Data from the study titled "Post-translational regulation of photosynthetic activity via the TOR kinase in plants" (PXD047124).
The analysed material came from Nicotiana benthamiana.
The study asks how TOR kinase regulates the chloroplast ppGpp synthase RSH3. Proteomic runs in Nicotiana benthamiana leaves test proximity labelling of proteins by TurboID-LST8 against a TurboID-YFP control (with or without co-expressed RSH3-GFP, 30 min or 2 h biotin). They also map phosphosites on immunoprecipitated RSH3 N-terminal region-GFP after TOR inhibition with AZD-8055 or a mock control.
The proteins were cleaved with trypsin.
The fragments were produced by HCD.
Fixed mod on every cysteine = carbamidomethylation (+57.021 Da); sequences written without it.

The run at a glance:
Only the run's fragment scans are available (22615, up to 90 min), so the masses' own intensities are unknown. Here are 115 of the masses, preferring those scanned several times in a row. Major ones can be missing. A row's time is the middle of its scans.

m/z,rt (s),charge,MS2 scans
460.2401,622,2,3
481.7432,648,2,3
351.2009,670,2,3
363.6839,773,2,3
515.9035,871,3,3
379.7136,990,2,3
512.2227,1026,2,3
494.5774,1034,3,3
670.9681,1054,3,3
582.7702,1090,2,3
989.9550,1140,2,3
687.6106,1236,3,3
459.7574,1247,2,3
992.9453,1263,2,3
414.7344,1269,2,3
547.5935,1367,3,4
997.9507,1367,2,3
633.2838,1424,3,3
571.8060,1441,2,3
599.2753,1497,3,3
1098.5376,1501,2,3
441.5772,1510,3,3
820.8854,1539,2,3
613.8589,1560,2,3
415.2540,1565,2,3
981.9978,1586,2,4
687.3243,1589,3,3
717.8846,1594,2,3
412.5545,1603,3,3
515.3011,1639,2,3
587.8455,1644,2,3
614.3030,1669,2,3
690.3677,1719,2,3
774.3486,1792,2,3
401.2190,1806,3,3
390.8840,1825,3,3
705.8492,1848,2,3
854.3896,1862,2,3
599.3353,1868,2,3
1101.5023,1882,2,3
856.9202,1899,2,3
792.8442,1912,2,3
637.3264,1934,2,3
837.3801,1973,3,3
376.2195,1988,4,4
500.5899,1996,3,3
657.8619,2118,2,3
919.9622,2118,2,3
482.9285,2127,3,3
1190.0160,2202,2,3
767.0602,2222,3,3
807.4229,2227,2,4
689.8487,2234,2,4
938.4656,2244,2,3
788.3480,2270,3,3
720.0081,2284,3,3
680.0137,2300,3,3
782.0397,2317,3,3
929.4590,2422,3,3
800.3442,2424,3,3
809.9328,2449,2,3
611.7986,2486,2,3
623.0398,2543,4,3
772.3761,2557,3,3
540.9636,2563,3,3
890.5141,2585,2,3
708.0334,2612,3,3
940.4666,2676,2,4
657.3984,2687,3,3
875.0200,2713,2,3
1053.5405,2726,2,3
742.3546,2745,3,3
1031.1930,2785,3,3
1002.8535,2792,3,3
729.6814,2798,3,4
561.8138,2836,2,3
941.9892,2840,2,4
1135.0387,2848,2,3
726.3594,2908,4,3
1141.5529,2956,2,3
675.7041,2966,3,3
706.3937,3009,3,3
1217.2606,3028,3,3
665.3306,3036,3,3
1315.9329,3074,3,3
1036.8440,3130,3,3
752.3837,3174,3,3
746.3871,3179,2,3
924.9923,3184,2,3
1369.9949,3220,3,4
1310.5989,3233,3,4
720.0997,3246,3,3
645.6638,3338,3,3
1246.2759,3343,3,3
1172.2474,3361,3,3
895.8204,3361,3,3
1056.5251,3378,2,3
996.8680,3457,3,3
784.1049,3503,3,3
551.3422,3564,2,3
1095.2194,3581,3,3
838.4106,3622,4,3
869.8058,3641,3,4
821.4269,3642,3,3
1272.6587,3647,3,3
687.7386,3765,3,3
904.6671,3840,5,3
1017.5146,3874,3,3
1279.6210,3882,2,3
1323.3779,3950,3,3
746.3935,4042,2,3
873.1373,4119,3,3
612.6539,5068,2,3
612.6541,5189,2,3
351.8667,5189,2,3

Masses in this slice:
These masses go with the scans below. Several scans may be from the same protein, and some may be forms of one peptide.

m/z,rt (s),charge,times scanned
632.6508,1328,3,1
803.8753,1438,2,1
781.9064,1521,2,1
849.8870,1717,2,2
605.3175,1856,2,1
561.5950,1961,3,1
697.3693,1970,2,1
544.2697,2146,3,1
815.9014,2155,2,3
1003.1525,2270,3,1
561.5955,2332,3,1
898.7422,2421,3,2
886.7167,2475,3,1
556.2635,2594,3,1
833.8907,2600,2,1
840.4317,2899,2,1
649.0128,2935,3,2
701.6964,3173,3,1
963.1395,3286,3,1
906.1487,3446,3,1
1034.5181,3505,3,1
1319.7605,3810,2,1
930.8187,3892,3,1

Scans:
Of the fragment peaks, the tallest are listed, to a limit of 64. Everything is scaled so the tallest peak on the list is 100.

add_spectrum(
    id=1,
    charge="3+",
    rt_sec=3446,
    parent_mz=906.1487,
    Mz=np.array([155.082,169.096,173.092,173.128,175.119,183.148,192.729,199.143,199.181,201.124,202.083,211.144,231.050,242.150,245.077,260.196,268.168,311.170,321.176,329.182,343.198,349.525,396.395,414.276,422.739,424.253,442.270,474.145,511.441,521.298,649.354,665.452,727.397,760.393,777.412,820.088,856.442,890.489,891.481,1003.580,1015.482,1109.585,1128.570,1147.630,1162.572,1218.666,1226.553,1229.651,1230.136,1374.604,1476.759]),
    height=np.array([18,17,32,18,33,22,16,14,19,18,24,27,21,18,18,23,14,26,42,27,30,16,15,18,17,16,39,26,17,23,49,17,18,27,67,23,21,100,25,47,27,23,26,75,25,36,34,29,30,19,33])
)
Annotation:
- 321.176: y3+ +SSK
- 521.298: y5+ +SL
- 649.354: y6+ +Q
- 777.412: y7+ +Q
- 890.489: y8+ +I
- 1003.580: y9+ +L
- 1147.630: y11+ +GS
- 1218.666: y12+ +A
- 1476.759: y15+ +GSN
- 173.092: b2+ +TA
- 343.198: b4+ +IG
- 442.270: b5+ +V
- 727.397: b8+ +LGD
- 760.393: y7-NH3+
- 155.082: b2-H2O+
- 268.168: b3-H2O+
- 424.253: b5-H2O+
- 1109.585: b12-H2O+
- 173.128: internal SL-CO
- 201.124: internal SL
- 202.083: internal SN
- 242.150: internal IQ
- 311.170: internal QSL-H2O
- 329.182: internal QSL
Possible peptides:
#1 TAIGVLGDLADTLGSNAGSLIQQSLSSK [90%]
Source protein: Importin subunit beta-1-like (LOC104232625, A0A1U7X3B9, Nicotiana sylvestris)

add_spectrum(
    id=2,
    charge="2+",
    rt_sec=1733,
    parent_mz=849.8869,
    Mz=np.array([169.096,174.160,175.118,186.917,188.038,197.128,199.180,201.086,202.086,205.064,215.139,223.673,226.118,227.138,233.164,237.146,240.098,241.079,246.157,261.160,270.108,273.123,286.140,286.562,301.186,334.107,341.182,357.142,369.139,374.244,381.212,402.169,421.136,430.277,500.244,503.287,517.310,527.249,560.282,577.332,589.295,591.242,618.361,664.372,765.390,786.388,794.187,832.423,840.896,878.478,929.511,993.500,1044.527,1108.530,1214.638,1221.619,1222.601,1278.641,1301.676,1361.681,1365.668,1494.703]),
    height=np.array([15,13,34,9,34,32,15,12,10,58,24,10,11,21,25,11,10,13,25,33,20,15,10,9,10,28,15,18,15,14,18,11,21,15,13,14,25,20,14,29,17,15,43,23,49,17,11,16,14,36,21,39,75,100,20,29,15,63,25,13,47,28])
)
Annotation:
- 175.118: y1+ +R
- 246.157: y2+ +A
- 430.277: y4+ +LA
- 517.310: y5+ +S
- 618.361: y6+ +T
- 765.390: y7+ +M(+15.99)
- 878.478: y8+ +I
- 993.500: y9+ +D
- 1108.530: y10+ +D
- 1221.619: y11+ +I
- 1278.641: y12+ +G
- 1365.668: y13+ +S
- 1494.703: y14+ +E
- 205.064: b2+ +GM(+15.99)
- 334.107: b3+ +E
- 421.136: b4+ +S
- 591.242: b6+ +GI
- 929.511: y9-CH4SO+
- 1044.527: y10-CH4SO+
- 1214.638: y12-CH4SO+
- 1301.676: y13-CH4SO+
- 270.108: b3-CH4SO+
- 357.142: b4-CH4SO+
- 527.249: b6-CH4SO+
- 840.896: parent-H2O++
- 286.140: internal GID
Possible peptides:
#1 GM(+15.99)ESGIDDIM(+15.99)TSLAAR [99%]
Source protein: Ferredoxin--NADP reductase, chloroplastic (LOC104241035, A0A1U7XQ91, Nicotiana sylvestris)

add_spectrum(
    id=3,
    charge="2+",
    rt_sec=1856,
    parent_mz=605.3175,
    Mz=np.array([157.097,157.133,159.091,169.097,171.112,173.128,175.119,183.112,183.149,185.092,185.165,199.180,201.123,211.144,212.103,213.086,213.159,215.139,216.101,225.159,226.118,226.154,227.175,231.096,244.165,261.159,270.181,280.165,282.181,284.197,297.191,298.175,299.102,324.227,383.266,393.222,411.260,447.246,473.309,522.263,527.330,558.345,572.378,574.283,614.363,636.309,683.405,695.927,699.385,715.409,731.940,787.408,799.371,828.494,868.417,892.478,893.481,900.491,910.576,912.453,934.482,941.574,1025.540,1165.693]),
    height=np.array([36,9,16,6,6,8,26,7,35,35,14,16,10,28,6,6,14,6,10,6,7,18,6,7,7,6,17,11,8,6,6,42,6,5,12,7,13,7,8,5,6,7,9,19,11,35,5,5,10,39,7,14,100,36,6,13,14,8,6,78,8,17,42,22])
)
Annotation:
- 175.119: y1+ +R
- 393.222: y3+ +AF
- 522.263: y4+ +E
- 636.309: y5+ +N
- 799.371: y6+ +Y
- 912.453: y7+ +L
- 1025.540: y8+ +L
- 185.092: b2+ +SP
- 298.175: b3+ +L
- 411.260: b4+ +L
- 280.165: b3-H2O+
- 157.097: a2+
- 270.181: a3+
- 383.266: a4+
- 183.149: internal PL-CO
- 199.180: internal LL-CO
- 211.144: internal PL
- 227.175: internal LL
- 324.227: internal PLL
Possible peptides:
#1 SPLLYNEAFR [99%]
Source protein: Bifunctional 3-dehydroquinate dehydratase/shikimate dehydrogenase, chloroplastic-like isoform X1 (LOC107767464, A0AC58TSP0, Nicotiana tabacum)

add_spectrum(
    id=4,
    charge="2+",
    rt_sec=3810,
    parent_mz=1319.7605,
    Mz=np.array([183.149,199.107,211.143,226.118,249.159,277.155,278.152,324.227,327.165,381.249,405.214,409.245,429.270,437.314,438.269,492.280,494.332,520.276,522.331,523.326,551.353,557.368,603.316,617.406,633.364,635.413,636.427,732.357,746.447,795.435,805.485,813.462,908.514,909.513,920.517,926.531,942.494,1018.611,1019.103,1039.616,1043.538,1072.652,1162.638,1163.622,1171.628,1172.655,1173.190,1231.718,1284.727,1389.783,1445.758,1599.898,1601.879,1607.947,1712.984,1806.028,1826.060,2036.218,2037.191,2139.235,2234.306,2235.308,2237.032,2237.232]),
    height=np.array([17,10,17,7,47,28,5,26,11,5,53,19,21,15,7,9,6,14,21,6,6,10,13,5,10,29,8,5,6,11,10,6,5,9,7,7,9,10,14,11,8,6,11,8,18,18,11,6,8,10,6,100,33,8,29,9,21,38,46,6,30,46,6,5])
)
Annotation:
- 429.270: y4+
- 557.368: y5+ +K
- 805.485: y7+ +FT
- 920.517: y8+ +D
- 1162.638: y10+ +LE
- 1389.783: y12+ +NI
- 1599.898: y14+ +PI
- 1712.984: y15+ +L
- 1826.060: y16+ +L
- 2036.218: y18+ +PI
- 1018.611: y18++
- 2234.306: y20+ +PT
- 277.155: b2+ +YI
- 405.214: b3+ +Q
- 603.316: b5+ +PT
- 813.462: b7+ +PI
- 926.531: b8+ +L
- 1039.616: b9+ +L
- 1173.190: y21-NH3++
- 795.435: b7-H2O+
- 908.514: b8-H2O+
- 909.513: b8-NH3+
- 249.159: a2+
- 183.149: internal PI-CO
- 199.107: internal PT
- 211.143: internal PI
- 226.118: internal QP
- 324.227: internal PIL
- 327.165: internal QPT
- 409.245: internal PTPI
- 437.314: internal PILL
- 438.269: internal LPIN
- 522.331: internal PTPIL
- 551.353: internal PINIL
- 635.413: internal PTPILL
- 2235.308: y20+ iso1
Possible peptides:
#1 YIQPTPILLPINILEDFTKPLSL [99%]
Source protein: ATP synthase subunit a, chloroplastic (atpI, Q3C1H1, Nicotiana sylvestris)

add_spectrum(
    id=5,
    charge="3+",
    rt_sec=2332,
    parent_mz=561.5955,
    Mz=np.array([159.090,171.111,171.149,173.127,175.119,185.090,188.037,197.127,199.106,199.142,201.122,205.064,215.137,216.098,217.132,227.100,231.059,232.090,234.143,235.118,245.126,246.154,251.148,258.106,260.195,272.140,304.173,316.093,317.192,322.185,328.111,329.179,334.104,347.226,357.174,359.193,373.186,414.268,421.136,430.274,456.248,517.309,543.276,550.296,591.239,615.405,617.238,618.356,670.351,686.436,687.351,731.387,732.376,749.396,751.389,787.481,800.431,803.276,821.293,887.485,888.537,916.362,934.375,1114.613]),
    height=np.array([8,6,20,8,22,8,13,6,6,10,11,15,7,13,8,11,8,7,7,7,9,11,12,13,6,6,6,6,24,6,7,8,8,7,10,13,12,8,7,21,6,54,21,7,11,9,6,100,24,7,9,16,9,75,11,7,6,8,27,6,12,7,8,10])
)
Compared with scan 2, this peptide measures about 15.99 Da lighter. The peaks in common include scan 2's b3+, b4+, b6+, y1+, y2+, y4+, y5+ and y6+. Moved by the same mass: scan 2's y7+ to 749.396.
Annotation:
- 175.119: y1+ +R
- 246.154: y2+ +A
- 317.192: y3+ +A
- 430.274: y4+ +L
- 517.309: y5+ +S
- 618.356: y6+ +T
- 749.396: y7+ +M
- 205.064: b2+ +GM(+15.99)
- 334.104: b3+ +E
- 421.136: b4+ +S
- 591.239: b6+ +GI
- 821.293: b8+ +DD
- 934.375: b9+ +I
- 731.387: y7-H2O+
- 732.376: y7-NH3+
- 316.093: b3-H2O+
- 803.276: b8-H2O+
- 916.362: b9-H2O+
- 171.111: internal GI
- 173.127: internal SL-CO
- 201.122: internal SL
- 231.059: internal DD
Possible peptides:
#1 GM(+15.99)ESGIDDIMTSLAAR [99%]
Source protein: Ferredoxin--NADP reductase, chloroplastic (LOC104241035, A0A1U7XQ91, Nicotiana sylvestris)

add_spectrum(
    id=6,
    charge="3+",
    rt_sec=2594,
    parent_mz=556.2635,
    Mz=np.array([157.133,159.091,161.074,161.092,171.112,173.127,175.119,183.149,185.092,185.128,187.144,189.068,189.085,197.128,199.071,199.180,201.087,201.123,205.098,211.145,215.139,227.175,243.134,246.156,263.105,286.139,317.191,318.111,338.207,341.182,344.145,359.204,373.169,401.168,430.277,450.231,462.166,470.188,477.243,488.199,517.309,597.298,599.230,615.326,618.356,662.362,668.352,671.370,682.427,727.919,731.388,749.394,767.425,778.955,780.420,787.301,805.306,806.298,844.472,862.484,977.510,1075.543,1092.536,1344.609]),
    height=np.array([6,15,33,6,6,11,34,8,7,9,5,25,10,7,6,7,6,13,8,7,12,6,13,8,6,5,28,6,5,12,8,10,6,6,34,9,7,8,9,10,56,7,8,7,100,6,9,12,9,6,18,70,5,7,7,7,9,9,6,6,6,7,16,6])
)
Relative to scan 5, the neutral mass is about 16.00 Da lighter. Recurring here: that scan's y1+, y2+, y3+, y4+, y5+, y6+ and y7+. Shifted by that mass: scan 5's b2+ to 189.068, b3+ to 318.111, b8+ to 805.306.
Annotation:
- 175.119: y1+ +R
- 246.156: y2+ +A
- 317.191: y3+ +A
- 430.277: y4+ +L
- 517.309: y5+ +S
- 618.356: y6+ +T
- 749.394: y7+ +M
- 862.484: y8+ +I
- 977.510: y9+ +D
- 1092.536: y10+ +D
- 189.068: b2+ +GM
- 318.111: b3+ +E
- 462.166: b5+ +SG
- 805.306: b8+ +IDD
- 731.388: y7-H2O+
- 844.472: y8-H2O+
- 787.301: b8-H2O+
- 161.074: a2+
- 157.133: internal LA-CO
- 161.092: internal TS-CO
- 171.112: internal GI
- 173.127: internal SL-CO
- 185.128: internal LA
- 189.085: internal TS
- 201.123: internal SL
- 286.139: internal GID
- 344.145: internal IDD
- 373.169: internal SGID
- 401.168: internal GIDD
Possible peptides:
#1 GMESGIDDIMTSLAAR [99%]
Source protein: Ferredoxin--NADP reductase, chloroplastic (LOC104241035, A0A1U7XQ91, Nicotiana sylvestris)

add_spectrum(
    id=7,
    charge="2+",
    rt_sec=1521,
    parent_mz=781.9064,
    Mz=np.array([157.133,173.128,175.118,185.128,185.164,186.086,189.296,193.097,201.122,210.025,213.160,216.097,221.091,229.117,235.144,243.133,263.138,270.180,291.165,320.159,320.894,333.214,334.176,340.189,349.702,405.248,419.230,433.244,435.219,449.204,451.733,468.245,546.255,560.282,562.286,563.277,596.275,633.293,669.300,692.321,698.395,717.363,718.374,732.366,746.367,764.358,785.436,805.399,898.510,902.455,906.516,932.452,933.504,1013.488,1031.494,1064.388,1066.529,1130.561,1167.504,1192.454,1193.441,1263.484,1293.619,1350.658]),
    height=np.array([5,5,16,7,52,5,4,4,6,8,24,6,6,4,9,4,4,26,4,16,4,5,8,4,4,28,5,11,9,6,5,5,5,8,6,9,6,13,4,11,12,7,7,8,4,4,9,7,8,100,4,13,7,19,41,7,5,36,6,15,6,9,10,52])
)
Annotation:
- 291.165: y3+ +GSK
- 435.219: y5+ +GS
- 563.277: y6+ +Q
- 692.321: y7+ +E
- 805.399: y8+ +L
- 902.455: y9+ +P
- 451.733: y9++
- 1031.494: y10+ +E
- 1130.561: y11+ +V
- 1293.619: y12+ +Y
- 1350.658: y13+ +G
- 732.366: y14++ +I
- 213.160: b2+ +VI
- 270.180: b3+ +G
- 433.244: b4+ +Y
- 546.255: y6-NH3+
- 1013.488: y10-H2O+
- 185.164: a2+
- 405.248: a4+
- 186.086: internal QG
- 193.097: internal GY-CO
- 201.122: internal VE-CO
- 221.091: internal GY
- 229.117: internal VE
- 235.144: internal YV-CO
- 243.133: internal LE
- 263.138: internal YV
- 320.159: internal GYV
- 334.176: internal IGY
- 449.204: internal GYVE
- 468.245: internal PLEQ
Possible peptides:
#1 VIGYVEPLEQGSGSK [99%]
Source protein: Elongation factor G, mitochondrial (LOC107810234, A0A1S4BNL3, Nicotiana tabacum)

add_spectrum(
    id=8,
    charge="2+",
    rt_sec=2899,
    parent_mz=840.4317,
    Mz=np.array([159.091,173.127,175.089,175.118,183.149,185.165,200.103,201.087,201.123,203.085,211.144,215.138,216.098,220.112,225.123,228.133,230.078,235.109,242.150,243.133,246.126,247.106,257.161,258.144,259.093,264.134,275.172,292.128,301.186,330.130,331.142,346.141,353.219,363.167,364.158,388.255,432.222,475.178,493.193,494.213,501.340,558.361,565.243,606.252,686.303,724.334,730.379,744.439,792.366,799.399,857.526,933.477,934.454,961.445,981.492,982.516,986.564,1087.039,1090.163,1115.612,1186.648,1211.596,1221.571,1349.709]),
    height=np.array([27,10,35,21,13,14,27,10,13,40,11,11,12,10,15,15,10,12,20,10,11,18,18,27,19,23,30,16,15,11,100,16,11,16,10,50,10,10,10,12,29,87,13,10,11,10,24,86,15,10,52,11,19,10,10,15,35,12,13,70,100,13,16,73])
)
Annotation:
- 275.172: y2+ +QK
- 388.255: y3+ +L
- 501.340: y4+ +L
- 558.361: y5+ +G
- 744.439: y6+ +W
- 857.526: y7+ +L
- 986.564: y8+ +E
- 1115.612: y9+ +E
- 1186.648: y10+ +A
- 1349.709: y11+ +Y
- 203.085: b2+ +MA
- 331.142: b3+ +Q
- 565.243: b5+ +YA
- 257.161: y2-H2O+
- 258.144: y2-NH3+
- 730.379: y12-H2O++
- 175.089: a2+
- 200.103: internal AQ
- 201.087: internal AE
- 215.138: internal EL-CO
- 225.123: internal EL-H2O
- 235.109: internal YA
- 242.150: internal LQ
- 243.133: internal EL
- 259.093: internal EE
- 264.134: internal QY-CO
- 292.128: internal QY
- 330.130: internal AEE
- 363.167: internal AQY
- 493.193: internal YAEE
- 159.091: immonium W
Possible peptides:
#1 MAQYAEELWGLLQK [90%]
Source protein: Ferredoxin--NADP reductase, chloroplastic (LOC104241035, A0A1U7XQ91, Nicotiana sylvestris)

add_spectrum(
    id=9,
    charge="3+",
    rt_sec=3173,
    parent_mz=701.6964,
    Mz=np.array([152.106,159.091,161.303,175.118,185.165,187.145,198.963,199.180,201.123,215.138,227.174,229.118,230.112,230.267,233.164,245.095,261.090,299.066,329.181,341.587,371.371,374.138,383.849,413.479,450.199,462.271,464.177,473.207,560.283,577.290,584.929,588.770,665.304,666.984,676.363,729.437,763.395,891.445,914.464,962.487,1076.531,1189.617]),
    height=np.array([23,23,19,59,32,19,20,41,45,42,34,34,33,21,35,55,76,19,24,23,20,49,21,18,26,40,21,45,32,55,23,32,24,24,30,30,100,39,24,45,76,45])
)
Annotation:
- 175.118: y1+ +R
- 462.271: y4+ +STV
- 577.290: y5+ +D
- 676.363: y6+ +V
- 763.395: y7+ +S
- 891.445: y8+ +Q
- 962.487: y9+ +A
- 1076.531: y10+ +N
- 1189.617: y11+ +L
- 245.095: b2+ +(+42.01)-AM
- 374.138: b3+ +E
- 473.207: b4+ +V
- 914.464: b8+
- 199.180: internal LL-CO
- 201.123: internal VT
- 227.174: internal LL
- 229.118: internal EV
- 230.112: internal TQ
- 261.090: internal ME
- 329.181: internal VTQ
Possible peptides:
#1 (+42.01)-AMEVTQVLLNAQSVDSTVR [99%]
Source protein: Importin subunit beta-1-like (LOC104232625, A0A1U7X3B9, Nicotiana sylvestris)

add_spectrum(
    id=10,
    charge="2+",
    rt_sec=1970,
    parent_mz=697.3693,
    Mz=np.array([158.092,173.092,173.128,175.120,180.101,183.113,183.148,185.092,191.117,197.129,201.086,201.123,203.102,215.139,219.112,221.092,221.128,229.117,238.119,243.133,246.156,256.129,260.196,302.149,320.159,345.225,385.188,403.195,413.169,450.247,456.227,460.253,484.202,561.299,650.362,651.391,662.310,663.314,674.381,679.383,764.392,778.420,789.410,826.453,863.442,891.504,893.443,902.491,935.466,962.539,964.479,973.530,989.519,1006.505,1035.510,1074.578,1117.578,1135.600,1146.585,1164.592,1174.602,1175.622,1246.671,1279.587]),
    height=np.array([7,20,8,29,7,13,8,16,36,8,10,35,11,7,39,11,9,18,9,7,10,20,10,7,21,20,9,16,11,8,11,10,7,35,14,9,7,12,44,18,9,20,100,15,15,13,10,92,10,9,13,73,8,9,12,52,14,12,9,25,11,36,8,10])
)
Annotation:
- 175.120: y1+ +R
- 246.156: y2+ +A
- 345.225: y3+ +V
- 460.253: y4+ +D
- 561.299: y5+ +T
- 674.381: y6+ +I
- 789.410: y7+ +D
- 902.491: y8+ +L
- 973.530: y9+ +A
- 1074.578: y10+ +T
- 1175.622: y11+ +T
- 1246.671: y12+ +A
- 219.112: b2+ +FA
- 320.159: b3+ +T
- 158.092: y1-NH3+
- 302.149: b3-H2O+
- 403.195: b4-H2O+
- 191.117: a2+
- 173.092: internal AT
- 185.092: internal TT-H2O
- 197.129: internal IT-H2O
- 201.123: internal LD-CO
- 203.102: internal TT
- 215.139: internal IT
- 229.117: internal LD
Possible peptides:
#1 FATTALDITDVAR [99%]
Source protein: Bifunctional 3-dehydroquinate dehydratase/shikimate dehydrogenase, chloroplastic-like isoform X1 (LOC107767464, A0AC58TSP0, Nicotiana tabacum)

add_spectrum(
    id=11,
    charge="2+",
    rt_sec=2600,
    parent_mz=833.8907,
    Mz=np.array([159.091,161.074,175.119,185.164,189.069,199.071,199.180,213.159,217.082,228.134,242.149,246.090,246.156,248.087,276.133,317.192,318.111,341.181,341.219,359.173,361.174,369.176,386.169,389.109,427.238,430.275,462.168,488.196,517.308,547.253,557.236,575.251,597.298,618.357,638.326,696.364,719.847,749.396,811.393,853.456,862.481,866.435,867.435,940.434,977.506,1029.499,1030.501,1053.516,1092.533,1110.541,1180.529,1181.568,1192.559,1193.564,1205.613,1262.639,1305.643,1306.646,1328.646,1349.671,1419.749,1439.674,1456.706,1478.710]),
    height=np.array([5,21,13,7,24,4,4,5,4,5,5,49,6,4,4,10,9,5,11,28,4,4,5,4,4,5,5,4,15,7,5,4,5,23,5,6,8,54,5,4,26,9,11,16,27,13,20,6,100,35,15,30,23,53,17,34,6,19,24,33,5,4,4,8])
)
Same neutral mass as scan 6, at another charge and at about the same time. The peaks in common include scan 6's y3+, y4+, y5+, y6+, y7+, y8+, y9+ and y10+.
Annotation:
- 175.119: y1+ +R
- 246.156: y2+ +A
- 317.192: y3+ +A
- 430.275: y4+ +L
- 517.308: y5+ +S
- 618.357: y6+ +T
- 749.396: y7+ +M
- 862.481: y8+ +I
- 977.506: y9+ +D
- 1092.533: y10+ +D
- 1205.613: y11+ +I
- 1262.639: y12+ +G
- 1349.671: y13+ +S
- 1478.710: y14+ +E
- 189.069: b2+ +GM
- 318.111: b3+ +E
- 462.168: b5+ +SG
- 575.251: b6+ +I
- 557.236: b6-H2O+
- 161.074: a2+
- 547.253: a6+
- 199.071: internal ES-H2O
- 217.082: internal ES
Possible peptides:
#1 GMESGIDDIMTSLAAR [99%]
Source protein: Ferredoxin--NADP reductase, chloroplastic (LOC104241035, A0A1U7XQ91, Nicotiana sylvestris)
Probable second peptide in the scan: MNLIYYDLYQATR, 2+, precursor 832.41. Ions: b2+ 246.090, b3+ 359.173, y5+ 638.326, y7+ 866.435, y8+ 1029.499, y9+ 1192.559, y10+ 1305.643

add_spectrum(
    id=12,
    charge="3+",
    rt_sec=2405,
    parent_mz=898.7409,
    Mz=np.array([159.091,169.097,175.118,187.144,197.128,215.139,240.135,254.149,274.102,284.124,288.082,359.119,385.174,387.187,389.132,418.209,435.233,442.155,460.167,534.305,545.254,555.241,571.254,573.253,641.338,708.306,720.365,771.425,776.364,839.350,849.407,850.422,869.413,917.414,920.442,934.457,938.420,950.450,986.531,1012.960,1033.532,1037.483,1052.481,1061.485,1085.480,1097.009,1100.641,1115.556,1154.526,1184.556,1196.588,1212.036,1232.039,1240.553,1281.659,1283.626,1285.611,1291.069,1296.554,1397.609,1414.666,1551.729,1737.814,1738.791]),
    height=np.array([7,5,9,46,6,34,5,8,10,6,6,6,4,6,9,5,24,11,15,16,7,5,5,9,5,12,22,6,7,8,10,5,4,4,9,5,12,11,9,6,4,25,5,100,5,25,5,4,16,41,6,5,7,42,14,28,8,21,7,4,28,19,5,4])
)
Annotation:
- 175.118: y1+ +R
- 435.233: y3+ +PY
- 534.305: y4+ +V
- 720.365: y6+ +GE
- 849.407: y7+ +E
- 950.450: y8+ +T
- 1037.483: y9+ +S
- 1184.556: y10+ +F
- 1283.626: y11+ +V
- 1414.666: y12+ +M
- 1551.729: y13+ +H
- 776.364: y13++
- 1737.814: y14+ +W
- 869.413: y14++
- 1012.960: y17++ +GET
- 1061.485: y18++ +P
- 1097.009: y19++ +A
- 1154.526: y20++ +D
- 1212.036: y21++ +D
- 1240.553: y22++ +G
- 1291.069: y23++ +T
- 215.139: b2+ +IT
- 387.187: b4+ +GD
- 573.253: b6+ +DA
- 418.209: y3-NH3+
- 1052.481: y18-H2O++
- 1232.039: y22-NH3++
- 197.128: b2-H2O+
- 254.149: b3-H2O+
- 555.241: b6-H2O+
- 187.144: a2+
- 545.254: a6+
- 169.097: internal AP
- 274.102: internal TGD
- 284.124: internal DAP
- 288.082: internal GDD
- 359.119: internal GDDA
- 385.174: internal PGET
- 389.132: internal TGDD
- 571.254: internal PGETW
- 708.306: internal PGETWH
- 159.091: immonium W
Possible peptides:
#1 ITGDDAPGETWHMVFSTEGEVPYR [99%]
Source protein: Ferredoxin--NADP reductase, chloroplastic (LOC104241035, A0A1U7XQ91, Nicotiana sylvestris)

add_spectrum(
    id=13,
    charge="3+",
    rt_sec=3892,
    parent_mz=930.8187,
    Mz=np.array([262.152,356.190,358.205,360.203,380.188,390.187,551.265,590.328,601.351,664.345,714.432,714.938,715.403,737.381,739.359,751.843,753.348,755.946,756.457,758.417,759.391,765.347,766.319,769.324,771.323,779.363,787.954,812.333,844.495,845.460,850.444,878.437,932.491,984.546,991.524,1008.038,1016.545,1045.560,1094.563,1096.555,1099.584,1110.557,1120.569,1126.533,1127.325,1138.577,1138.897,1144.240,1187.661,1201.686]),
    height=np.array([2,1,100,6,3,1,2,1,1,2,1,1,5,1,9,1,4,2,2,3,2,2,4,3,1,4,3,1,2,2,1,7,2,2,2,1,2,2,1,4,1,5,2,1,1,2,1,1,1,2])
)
Annotation: none made
Possible peptides: no reliable match

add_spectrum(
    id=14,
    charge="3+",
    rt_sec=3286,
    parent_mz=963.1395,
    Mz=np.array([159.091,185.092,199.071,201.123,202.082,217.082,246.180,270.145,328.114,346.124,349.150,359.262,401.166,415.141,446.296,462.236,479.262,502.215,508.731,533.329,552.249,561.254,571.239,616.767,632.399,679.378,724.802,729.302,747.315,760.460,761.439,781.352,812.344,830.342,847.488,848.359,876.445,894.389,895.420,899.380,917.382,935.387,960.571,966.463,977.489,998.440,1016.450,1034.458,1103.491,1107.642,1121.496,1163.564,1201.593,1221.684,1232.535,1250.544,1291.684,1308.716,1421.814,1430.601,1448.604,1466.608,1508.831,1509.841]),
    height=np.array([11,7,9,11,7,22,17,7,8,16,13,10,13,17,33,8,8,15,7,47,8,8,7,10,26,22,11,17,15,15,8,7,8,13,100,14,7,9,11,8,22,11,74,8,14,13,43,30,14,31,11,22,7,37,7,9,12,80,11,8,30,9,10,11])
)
Annotation:
- 246.180: y2+ +VK
- 359.262: y3+ +L
- 446.296: y4+ +S
- 533.329: y5+ +S
- 632.399: y6+ +V
- 760.460: y7+ +Q
- 847.488: y8+ +S
- 960.571: y9+ +I
- 1107.642: y10+ +F
- 1221.684: y11+ +N
- 1308.716: y12+ +S
- 1421.814: y13+ +I
- 1508.831: y14+ +S
- 185.092: b2+ +SP
- 401.166: b4+ +SE
- 502.215: b5+ +T
- 747.315: b8+ +SSA
- 848.359: b9+ +T
- 935.387: b10+ +S
- 1034.458: b11+ +V
- 1121.496: b12+ +S
- 1250.544: b13+ +E
- 1466.608: b15+ +ES
- 1291.684: y12-NH3+
- 571.239: b6-H2O+
- 729.302: b8-H2O+
- 830.342: b9-H2O+
- 917.382: b10-H2O+
- 1016.450: b11-H2O+
- 1103.491: b12-H2O+
- 1232.535: b13-H2O+
- 1448.604: b15-H2O+
- 199.071: internal SE-H2O
- 201.123: internal SI
- 202.082: internal SN
- 217.082: internal SE
- 328.114: internal SEE-H2O
- 346.124: internal SEE
- 349.150: internal SNF
- 462.236: internal ISNF
- 1509.841: y14+ iso1
Possible peptides:
#1 SPSETSSATSVSEESISNFISQVSSLVK [75%]

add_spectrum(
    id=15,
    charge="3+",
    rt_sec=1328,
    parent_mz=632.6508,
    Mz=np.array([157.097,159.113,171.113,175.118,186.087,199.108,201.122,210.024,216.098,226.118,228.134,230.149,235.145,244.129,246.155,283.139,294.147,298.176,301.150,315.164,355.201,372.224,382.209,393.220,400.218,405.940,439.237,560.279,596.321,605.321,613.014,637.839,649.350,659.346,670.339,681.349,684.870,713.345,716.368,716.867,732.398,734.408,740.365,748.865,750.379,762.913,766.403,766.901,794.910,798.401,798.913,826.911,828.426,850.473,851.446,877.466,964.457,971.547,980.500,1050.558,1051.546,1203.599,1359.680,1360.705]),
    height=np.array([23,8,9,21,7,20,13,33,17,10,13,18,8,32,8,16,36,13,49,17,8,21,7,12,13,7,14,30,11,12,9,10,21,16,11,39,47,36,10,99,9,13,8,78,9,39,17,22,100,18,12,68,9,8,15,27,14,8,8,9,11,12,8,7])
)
Annotation:
- 294.147: y2+ +M(+15.99)K
- 393.220: y3+ +V
- 732.398: y6+ +PEL
- 713.345: y12++
- 748.865: y13++ +A
- 798.401: y14++ +V
- 826.911: y15++ +G
- 244.129: b3+ +SGV
- 301.150: b4+ +G
- 400.218: b5+ +V
- 230.149: y2-CH4SO+
- 681.349: y12-CH4SO++
- 716.867: y13-CH4SO++
- 766.403: y14-CH4SO++
- 794.910: y15-CH4SO++
- 226.118: b3-H2O+
- 283.139: b4-H2O+
- 382.209: b5-H2O+
- 372.224: a5+
- 228.134: internal GVA
- 315.164: internal GVAS
- 766.901: y14-CH4SO++ iso1
Possible peptides:
#1 SGVGVASM(+31.99)GVMRPELVM(+15.99)K [25%]
#2 SGVGVASMGVM(+31.99)RPELVM(+15.99)K [15%]
The doubt is over which residue is modified.
Source protein: V-type proton ATPase 16 kDa proteolipid subunit (Q40585, Nicotiana tabacum), if the peptide is right

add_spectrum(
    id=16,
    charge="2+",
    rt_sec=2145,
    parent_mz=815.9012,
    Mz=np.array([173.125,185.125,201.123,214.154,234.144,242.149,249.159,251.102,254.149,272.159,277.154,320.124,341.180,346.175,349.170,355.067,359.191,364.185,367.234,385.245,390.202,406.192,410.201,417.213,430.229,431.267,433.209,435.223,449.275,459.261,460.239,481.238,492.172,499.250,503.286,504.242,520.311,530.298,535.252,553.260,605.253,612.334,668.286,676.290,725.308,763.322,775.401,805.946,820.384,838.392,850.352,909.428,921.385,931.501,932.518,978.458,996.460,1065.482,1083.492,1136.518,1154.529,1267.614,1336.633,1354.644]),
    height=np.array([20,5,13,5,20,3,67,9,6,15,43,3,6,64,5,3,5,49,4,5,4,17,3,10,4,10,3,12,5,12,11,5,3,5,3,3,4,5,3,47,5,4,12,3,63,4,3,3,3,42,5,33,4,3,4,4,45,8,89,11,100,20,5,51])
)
Annotation:
- 234.144: y2+ +SK
- 349.170: y3+ +D
- 406.192: y4+ +G
- 553.260: y5+ +F
- 668.286: y6+ +D
- 725.308: y7+ +G
- 838.392: y8+ +L
- 909.428: y9+ +A
- 996.460: y10+ +S
- 1083.492: y11+ +S
- 1154.529: y12+ +A
- 1267.614: y13+ +I
- 1354.644: y14+ +S
- 277.154: b2+ +LY
- 364.185: b3+ +S
- 535.252: y5-H2O+
- 820.384: y8-H2O+
- 978.458: y10-H2O+
- 1065.482: y11-H2O+
- 1136.518: y12-H2O+
- 1336.633: y14-H2O+
- 346.175: b3-H2O+
- 459.261: b4-H2O+
- 530.298: b5-H2O+
- 775.401: b8-H2O+
- 249.159: a2+
- 201.123: internal SI
- 242.149: internal ALG
- 251.102: internal YS
- 254.149: internal SIA-H2O
- 272.159: internal SIA
- 320.124: internal GDF
- 359.191: internal SIAS
- 433.209: internal LGDF
- 435.223: internal YSIA
Possible peptides:
#1 LYSIASSALGDFGDSK [99%]
Source protein: Ferredoxin--NADP reductase, chloroplastic (LOC104241035, A0A1U7XQ91, Nicotiana sylvestris)

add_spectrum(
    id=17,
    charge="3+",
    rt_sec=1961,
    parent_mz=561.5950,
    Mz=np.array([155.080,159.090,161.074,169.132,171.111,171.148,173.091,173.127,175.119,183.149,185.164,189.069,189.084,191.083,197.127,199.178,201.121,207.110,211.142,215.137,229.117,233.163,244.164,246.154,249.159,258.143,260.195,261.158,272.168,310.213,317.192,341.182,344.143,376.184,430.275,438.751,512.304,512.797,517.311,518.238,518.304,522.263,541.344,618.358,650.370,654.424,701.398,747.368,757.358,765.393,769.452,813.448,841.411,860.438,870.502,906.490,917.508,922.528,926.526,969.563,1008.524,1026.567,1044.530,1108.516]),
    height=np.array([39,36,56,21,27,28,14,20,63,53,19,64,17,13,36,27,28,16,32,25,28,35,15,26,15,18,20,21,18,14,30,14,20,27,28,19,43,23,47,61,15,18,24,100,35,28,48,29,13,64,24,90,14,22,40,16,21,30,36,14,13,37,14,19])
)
The same precursor as scan 5, but 6 min earlier. A modification may sit on another residue here, which would move the fragments between the two sites. The peaks in common include that scan's y1+, y2+, y3+, y4+, y5+ and y6+.
Annotation:
- 175.119: y1+ +R
- 246.154: y2+ +A
- 317.192: y3+ +A
- 430.275: y4+ +L
- 517.311: y5+ +S
- 618.358: y6+ +T
- 765.393: y7+ +M(+15.99)
- 1108.516: y10+ +DDI
- 189.069: b2+ +GM
- 701.398: y7-CH4SO+
- 747.368: y7-H2O+
- 1044.530: y10-CH4SO+
- 161.074: a2+
- 258.143: internal SGI
- 344.143: internal IDD
Possible peptides:
#1 GMESGIDDIM(+15.99)TSLAAR [99%]
Source protein: Ferredoxin--NADP reductase, chloroplastic (LOC104241035, A0A1U7XQ91, Nicotiana sylvestris)

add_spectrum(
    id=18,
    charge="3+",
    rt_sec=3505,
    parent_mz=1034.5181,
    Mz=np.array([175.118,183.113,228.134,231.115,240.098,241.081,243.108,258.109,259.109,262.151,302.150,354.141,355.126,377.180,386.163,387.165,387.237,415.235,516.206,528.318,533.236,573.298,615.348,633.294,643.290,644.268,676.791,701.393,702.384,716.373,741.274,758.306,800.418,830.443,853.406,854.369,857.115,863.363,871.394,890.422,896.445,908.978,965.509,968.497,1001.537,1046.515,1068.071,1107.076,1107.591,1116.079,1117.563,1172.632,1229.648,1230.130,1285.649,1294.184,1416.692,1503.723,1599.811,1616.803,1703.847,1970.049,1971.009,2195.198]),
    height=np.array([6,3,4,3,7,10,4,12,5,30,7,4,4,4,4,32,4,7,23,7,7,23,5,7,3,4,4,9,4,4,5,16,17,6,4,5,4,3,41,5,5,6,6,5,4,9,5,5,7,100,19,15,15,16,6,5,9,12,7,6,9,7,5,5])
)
Annotation:
- 175.118: y1+ +R
- 262.151: y2+ +S
- 377.180: y3+ +D
- 573.298: y5+ +PV
- 701.393: y6+ +K
- 830.443: y7+ +E
- 1046.515: y9+ +SE
- 1117.563: y10+ +A
- 1416.692: y13+ +GEL
- 1503.723: y14+ +S
- 1616.803: y15+ +L
- 1703.847: y16+ +S
- 908.978: y17++ +L
- 965.509: y18++ +L
- 1116.079: y21++ +PGF
- 1172.632: y22++ +L
- 1229.648: y23++ +N
- 259.109: b2+ +(-17.03)-QF
- 387.165: b3+ +Q
- 516.206: b4+ +E
- 644.268: b5+ +Q
- 758.306: b6+ +N
- 871.394: b7+ +L
- 1599.811: y15-NH3+
- 1107.076: y21-H2O++
- 741.274: b6-NH3+
- 854.369: b7-NH3+
- 231.115: a2+
- 228.134: internal NL
- 240.098: internal QE-H2O
- 243.108: internal QN
- 258.109: internal QE
- 302.150: internal PGF
- 386.163: internal QEQ
- 415.235: internal LPGF
- 528.318: internal PGFLL
- 533.236: internal FQEQ
- 615.348: internal PGFLLS
Possible peptides:
#1 (-17.03)-QFQEQNLPGFLLSLSGELASEEKPVDSR [99%]
Source protein: Importin subunit beta-1-like (LOC104232625, A0A1U7X3B9, Nicotiana sylvestris)

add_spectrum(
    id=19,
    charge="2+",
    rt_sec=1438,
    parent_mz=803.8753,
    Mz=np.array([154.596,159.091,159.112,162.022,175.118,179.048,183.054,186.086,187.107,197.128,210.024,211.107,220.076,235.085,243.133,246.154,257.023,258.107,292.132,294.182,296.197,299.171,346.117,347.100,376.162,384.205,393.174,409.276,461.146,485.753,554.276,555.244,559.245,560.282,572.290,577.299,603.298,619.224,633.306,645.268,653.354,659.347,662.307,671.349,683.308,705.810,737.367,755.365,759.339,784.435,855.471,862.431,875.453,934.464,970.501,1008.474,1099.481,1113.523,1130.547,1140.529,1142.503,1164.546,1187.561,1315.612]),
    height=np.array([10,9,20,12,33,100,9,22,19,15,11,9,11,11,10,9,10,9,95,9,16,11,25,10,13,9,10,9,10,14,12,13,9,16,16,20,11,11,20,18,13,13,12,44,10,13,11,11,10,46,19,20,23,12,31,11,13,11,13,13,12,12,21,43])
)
Annotation:
- 179.048: y1+ +C
- 292.132: y2+ +L
- 376.162: b3+ +CSK
- 572.290: b5+ +PV
- 671.349: b6+ +V
- 784.435: b7+ +I
- 855.471: b8+ +A
- 970.501: b9+ +D
- 485.753: b9++
- 1130.547: b10+ +C
- 1187.561: b11+ +G
- 1315.612: b12+ +Q
- 554.276: b5-H2O+
- 653.354: b6-H2O+
- 384.205: b7-NH3++
- 1113.523: b10-NH3+
- 220.076: a2+
- 186.086: internal GQ
- 197.128: internal PV
- 296.197: internal PVV
- 299.171: internal GQL
- 346.117: internal CGQ
- 347.100: internal ADC
- 461.146: internal DCGQ
Possible peptides:
#1 CSKPVVIADCGQLC [99%]
Source protein: Peptidyl-prolyl cis-trans isomerase (LOC104236415, A0A1U7XG51, Nicotiana sylvestris)

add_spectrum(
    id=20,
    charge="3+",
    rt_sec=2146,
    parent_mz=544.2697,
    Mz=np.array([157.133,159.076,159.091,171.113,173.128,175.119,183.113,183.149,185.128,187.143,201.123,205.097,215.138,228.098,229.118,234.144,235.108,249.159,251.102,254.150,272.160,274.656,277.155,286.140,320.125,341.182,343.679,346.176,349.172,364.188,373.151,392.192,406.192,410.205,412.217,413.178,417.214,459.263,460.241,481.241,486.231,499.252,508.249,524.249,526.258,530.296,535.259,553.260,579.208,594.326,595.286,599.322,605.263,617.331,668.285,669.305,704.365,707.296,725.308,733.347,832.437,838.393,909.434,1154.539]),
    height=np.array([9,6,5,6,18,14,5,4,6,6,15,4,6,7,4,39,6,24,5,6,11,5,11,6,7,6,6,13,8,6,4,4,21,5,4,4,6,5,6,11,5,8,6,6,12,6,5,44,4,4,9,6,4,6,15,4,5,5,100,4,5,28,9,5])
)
The same neutral mass as scan 16, in a different charge state and at about the same time. Recurring here: that scan's y3+, y4+, y5+, y6+, y7+, y8+, y9+ and y12+.
Annotation:
- 234.144: y2+ +SK
- 349.172: y3+ +D
- 406.192: y4+ +G
- 553.260: y5+ +F
- 668.285: y6+ +D
- 725.308: y7+ +G
- 838.393: y8+ +L
- 909.434: y9+ +A
- 1154.539: y12+ +ASS
- 277.155: b2+ +LY
- 364.188: b3+ +S
- 707.296: y7-H2O+
- 346.176: b3-H2O+
- 459.263: b4-H2O+
- 530.296: b5-H2O+
- 617.331: b6-H2O+
- 704.365: b7-H2O+
- 249.159: a2+
- 157.133: internal IA-CO
- 159.076: internal AS
- 171.113: internal LG
- 173.128: internal SI-CO
- 183.113: internal SI-H2O
- 185.128: internal IA
- 201.123: internal SI
- 205.097: internal FG
- 251.102: internal YS
- 254.150: internal SIA-H2O
- 272.160: internal SIA
- 286.140: internal LGD
- 320.125: internal GDF
Possible peptides:
#1 LYSIASSALGDFGDSK [99%]
Source protein: Ferredoxin--NADP reductase, chloroplastic (LOC104241035, A0A1U7XQ91, Nicotiana sylvestris)

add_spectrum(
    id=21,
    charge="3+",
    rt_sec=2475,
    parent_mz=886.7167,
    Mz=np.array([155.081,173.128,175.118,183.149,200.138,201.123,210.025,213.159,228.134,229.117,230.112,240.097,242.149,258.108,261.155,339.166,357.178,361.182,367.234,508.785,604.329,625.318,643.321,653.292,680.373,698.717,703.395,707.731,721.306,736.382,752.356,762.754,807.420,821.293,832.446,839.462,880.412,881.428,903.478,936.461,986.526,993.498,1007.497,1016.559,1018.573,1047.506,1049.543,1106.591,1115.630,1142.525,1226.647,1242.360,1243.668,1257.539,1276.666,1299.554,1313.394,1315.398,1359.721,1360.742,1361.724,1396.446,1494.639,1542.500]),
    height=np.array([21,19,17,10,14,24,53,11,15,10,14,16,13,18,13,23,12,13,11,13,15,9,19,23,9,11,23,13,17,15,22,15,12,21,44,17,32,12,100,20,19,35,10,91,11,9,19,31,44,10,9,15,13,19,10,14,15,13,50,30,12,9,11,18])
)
Annotation: none made
Possible peptides: no peptide assigned

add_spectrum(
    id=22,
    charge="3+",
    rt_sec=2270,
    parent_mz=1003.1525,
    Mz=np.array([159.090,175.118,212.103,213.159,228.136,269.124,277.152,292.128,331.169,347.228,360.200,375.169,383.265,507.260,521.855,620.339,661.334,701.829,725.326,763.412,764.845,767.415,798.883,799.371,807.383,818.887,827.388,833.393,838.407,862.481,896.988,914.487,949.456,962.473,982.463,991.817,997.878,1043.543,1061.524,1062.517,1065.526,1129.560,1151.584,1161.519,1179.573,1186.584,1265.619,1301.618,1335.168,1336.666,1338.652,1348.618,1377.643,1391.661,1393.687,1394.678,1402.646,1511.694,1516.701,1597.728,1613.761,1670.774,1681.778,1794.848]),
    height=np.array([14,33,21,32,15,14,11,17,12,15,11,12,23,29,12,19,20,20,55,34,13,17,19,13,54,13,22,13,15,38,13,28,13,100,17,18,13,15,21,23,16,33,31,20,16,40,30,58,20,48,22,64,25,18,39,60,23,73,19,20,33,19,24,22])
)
Annotation:
- 347.228: y3+ +TVK
- 507.260: y4+ +C
- 620.339: y5+ +I
- 767.415: y6+ +F
- 914.487: y7+ +F
- 1129.560: y9+ +SQ
- 1186.584: y10+ +G
- 1301.618: y11+ +N(+0.98)
- 1402.646: y12+ +T
- 701.829: y12++
- 1516.701: y13+ +N
- 1613.761: y14+ +P
- 807.383: y14++
- 1670.774: y15+ +G
- 763.412: b8+
- 862.481: b9+ +V
- 1151.584: b12+ +SMA
- 1265.619: b13+ +N
- 1336.666: b14+ +A
- 1393.687: b15+ +G
- 798.883: y14-NH3++
- 827.388: y15-NH3++
- 212.103: internal GPG
- 269.124: internal GPN
- 375.169: internal ICT
Possible peptides:
#1 LTHTGPGVVSMANAGPNTN(+0.98)GSQFFICTVK selected as M+1 [90%]
Source protein: Peptidyl-prolyl cis-trans isomerase (LOC107802154, A0A1S4AWT3, Nicotiana tabacum)

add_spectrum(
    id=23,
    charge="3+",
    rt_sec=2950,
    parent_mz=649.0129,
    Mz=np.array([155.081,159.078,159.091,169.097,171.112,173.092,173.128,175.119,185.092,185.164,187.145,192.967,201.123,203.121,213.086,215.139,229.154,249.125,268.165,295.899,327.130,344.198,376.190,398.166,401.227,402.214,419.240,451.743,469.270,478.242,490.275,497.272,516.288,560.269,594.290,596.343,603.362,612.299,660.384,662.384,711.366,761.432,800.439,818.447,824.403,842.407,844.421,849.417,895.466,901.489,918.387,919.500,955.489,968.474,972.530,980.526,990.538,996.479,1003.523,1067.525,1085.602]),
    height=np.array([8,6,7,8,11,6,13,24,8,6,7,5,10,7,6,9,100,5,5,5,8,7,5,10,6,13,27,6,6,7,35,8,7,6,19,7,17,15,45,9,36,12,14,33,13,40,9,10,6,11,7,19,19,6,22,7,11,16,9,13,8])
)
Annotation: none made
Possible peptides: not identified

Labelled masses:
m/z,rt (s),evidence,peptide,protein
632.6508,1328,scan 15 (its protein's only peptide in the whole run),SGVGVASM(+31.99)GVMRPELVM(+15.99)K (only a guess),"V-type proton ATPase 16 kDa proteolipid subunit (Q40585), if the peptide is right (rests on one peptide)"
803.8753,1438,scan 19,CSKPVVIADCGQLC,Peptidyl-prolyl cis-trans isomerase (A0A1U7XG51)
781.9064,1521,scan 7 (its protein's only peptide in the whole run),VIGYVEPLEQGSGSK,"Elongation factor G, mitochondrial (A0A1S4BNL3) (rests on one peptide)"
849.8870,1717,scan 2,GM(+15.99)ESGIDDIM(+15.99)TSLAAR,"Ferredoxin--NADP reductase, chloroplastic (A0A1U7XQ91)"
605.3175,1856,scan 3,SPLLYNEAFR,"Bifunctional 3-dehydroquinate dehydratase/shikimate dehydrogenase, chloroplastic-like isoform X1 (A0AC58TSP0)"
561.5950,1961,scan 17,GMESGIDDIM(+15.99)TSLAAR,"Ferredoxin--NADP reductase, chloroplastic (A0A1U7XQ91)"
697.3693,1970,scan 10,FATTALDITDVAR,"Bifunctional 3-dehydroquinate dehydratase/shikimate dehydrogenase, chloroplastic-like isoform X1 (A0AC58TSP0)"
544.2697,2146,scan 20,LYSIASSALGDFGDSK,"Ferredoxin--NADP reductase, chloroplastic (A0A1U7XQ91)"
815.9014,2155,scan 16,LYSIASSALGDFGDSK,"Ferredoxin--NADP reductase, chloroplastic (A0A1U7XQ91)"
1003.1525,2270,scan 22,LTHTGPGVVSMANAGPNTN(+0.98)GSQFFICTVK selected as M+1,Peptidyl-prolyl cis-trans isomerase (A0A1S4AWT3)
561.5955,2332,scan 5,GM(+15.99)ESGIDDIMTSLAAR,"Ferredoxin--NADP reductase, chloroplastic (A0A1U7XQ91)"
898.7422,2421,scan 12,ITGDDAPGETWHMVFSTEGEVPYR,"Ferredoxin--NADP reductase, chloroplastic (A0A1U7XQ91)"
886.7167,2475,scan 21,unknown,-
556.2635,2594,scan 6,GMESGIDDIMTSLAAR,"Ferredoxin--NADP reductase, chloroplastic (A0A1U7XQ91)"
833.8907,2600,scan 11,GMESGIDDIMTSLAAR,"Ferredoxin--NADP reductase, chloroplastic (A0A1U7XQ91)"
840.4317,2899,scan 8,MAQYAEELWGLLQK,"Ferredoxin--NADP reductase, chloroplastic (A0A1U7XQ91)"
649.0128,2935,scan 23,unknown,-
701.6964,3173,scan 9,(+42.01)-AMEVTQVLLNAQSVDSTVR,Importin subunit beta-1-like (A0A1U7X3B9)
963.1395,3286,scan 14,SPSETSSATSVSEESISNFISQVSSLVK (uncertain),-
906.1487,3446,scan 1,TAIGVLGDLADTLGSNAGSLIQQSLSSK,Importin subunit beta-1-like (A0A1U7X3B9)
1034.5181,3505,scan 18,(-17.03)-QFQEQNLPGFLLSLSGELASEEKPVDSR,Importin subunit beta-1-like (A0A1U7X3B9)
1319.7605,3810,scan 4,YIQPTPILLPINILEDFTKPLSL,atpI
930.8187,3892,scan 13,unknown,-

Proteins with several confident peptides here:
- Scans 1, 9 and 18: 3 peptides of Importin subunit beta-1-like (LOC104232625, A0A1U7X3B9, Nicotiana sylvestris). These scans cover residues 2-20, 29-56 and 813-840 of its 871 residues.
- Scans 2, 5, 6, 8, 11, 12, 16, 17 and 20: 4 peptides of Ferredoxin--NADP reductase, chloroplastic (LOC104241035, A0A1U7XQ91, Nicotiana sylvestris). These scans cover residues 96-119, 142-157, 299-312 and 324-339 of its 362 residues.
- Scans 3 and 10: 2 peptides of Bifunctional 3-dehydroquinate dehydratase/shikimate dehydrogenase, chloroplastic-like isoform X1 (LOC107767464, A0AC58TSP0, Nicotiana tabacum). These scans cover residues 190-202 and 289-298 of its 549 residues.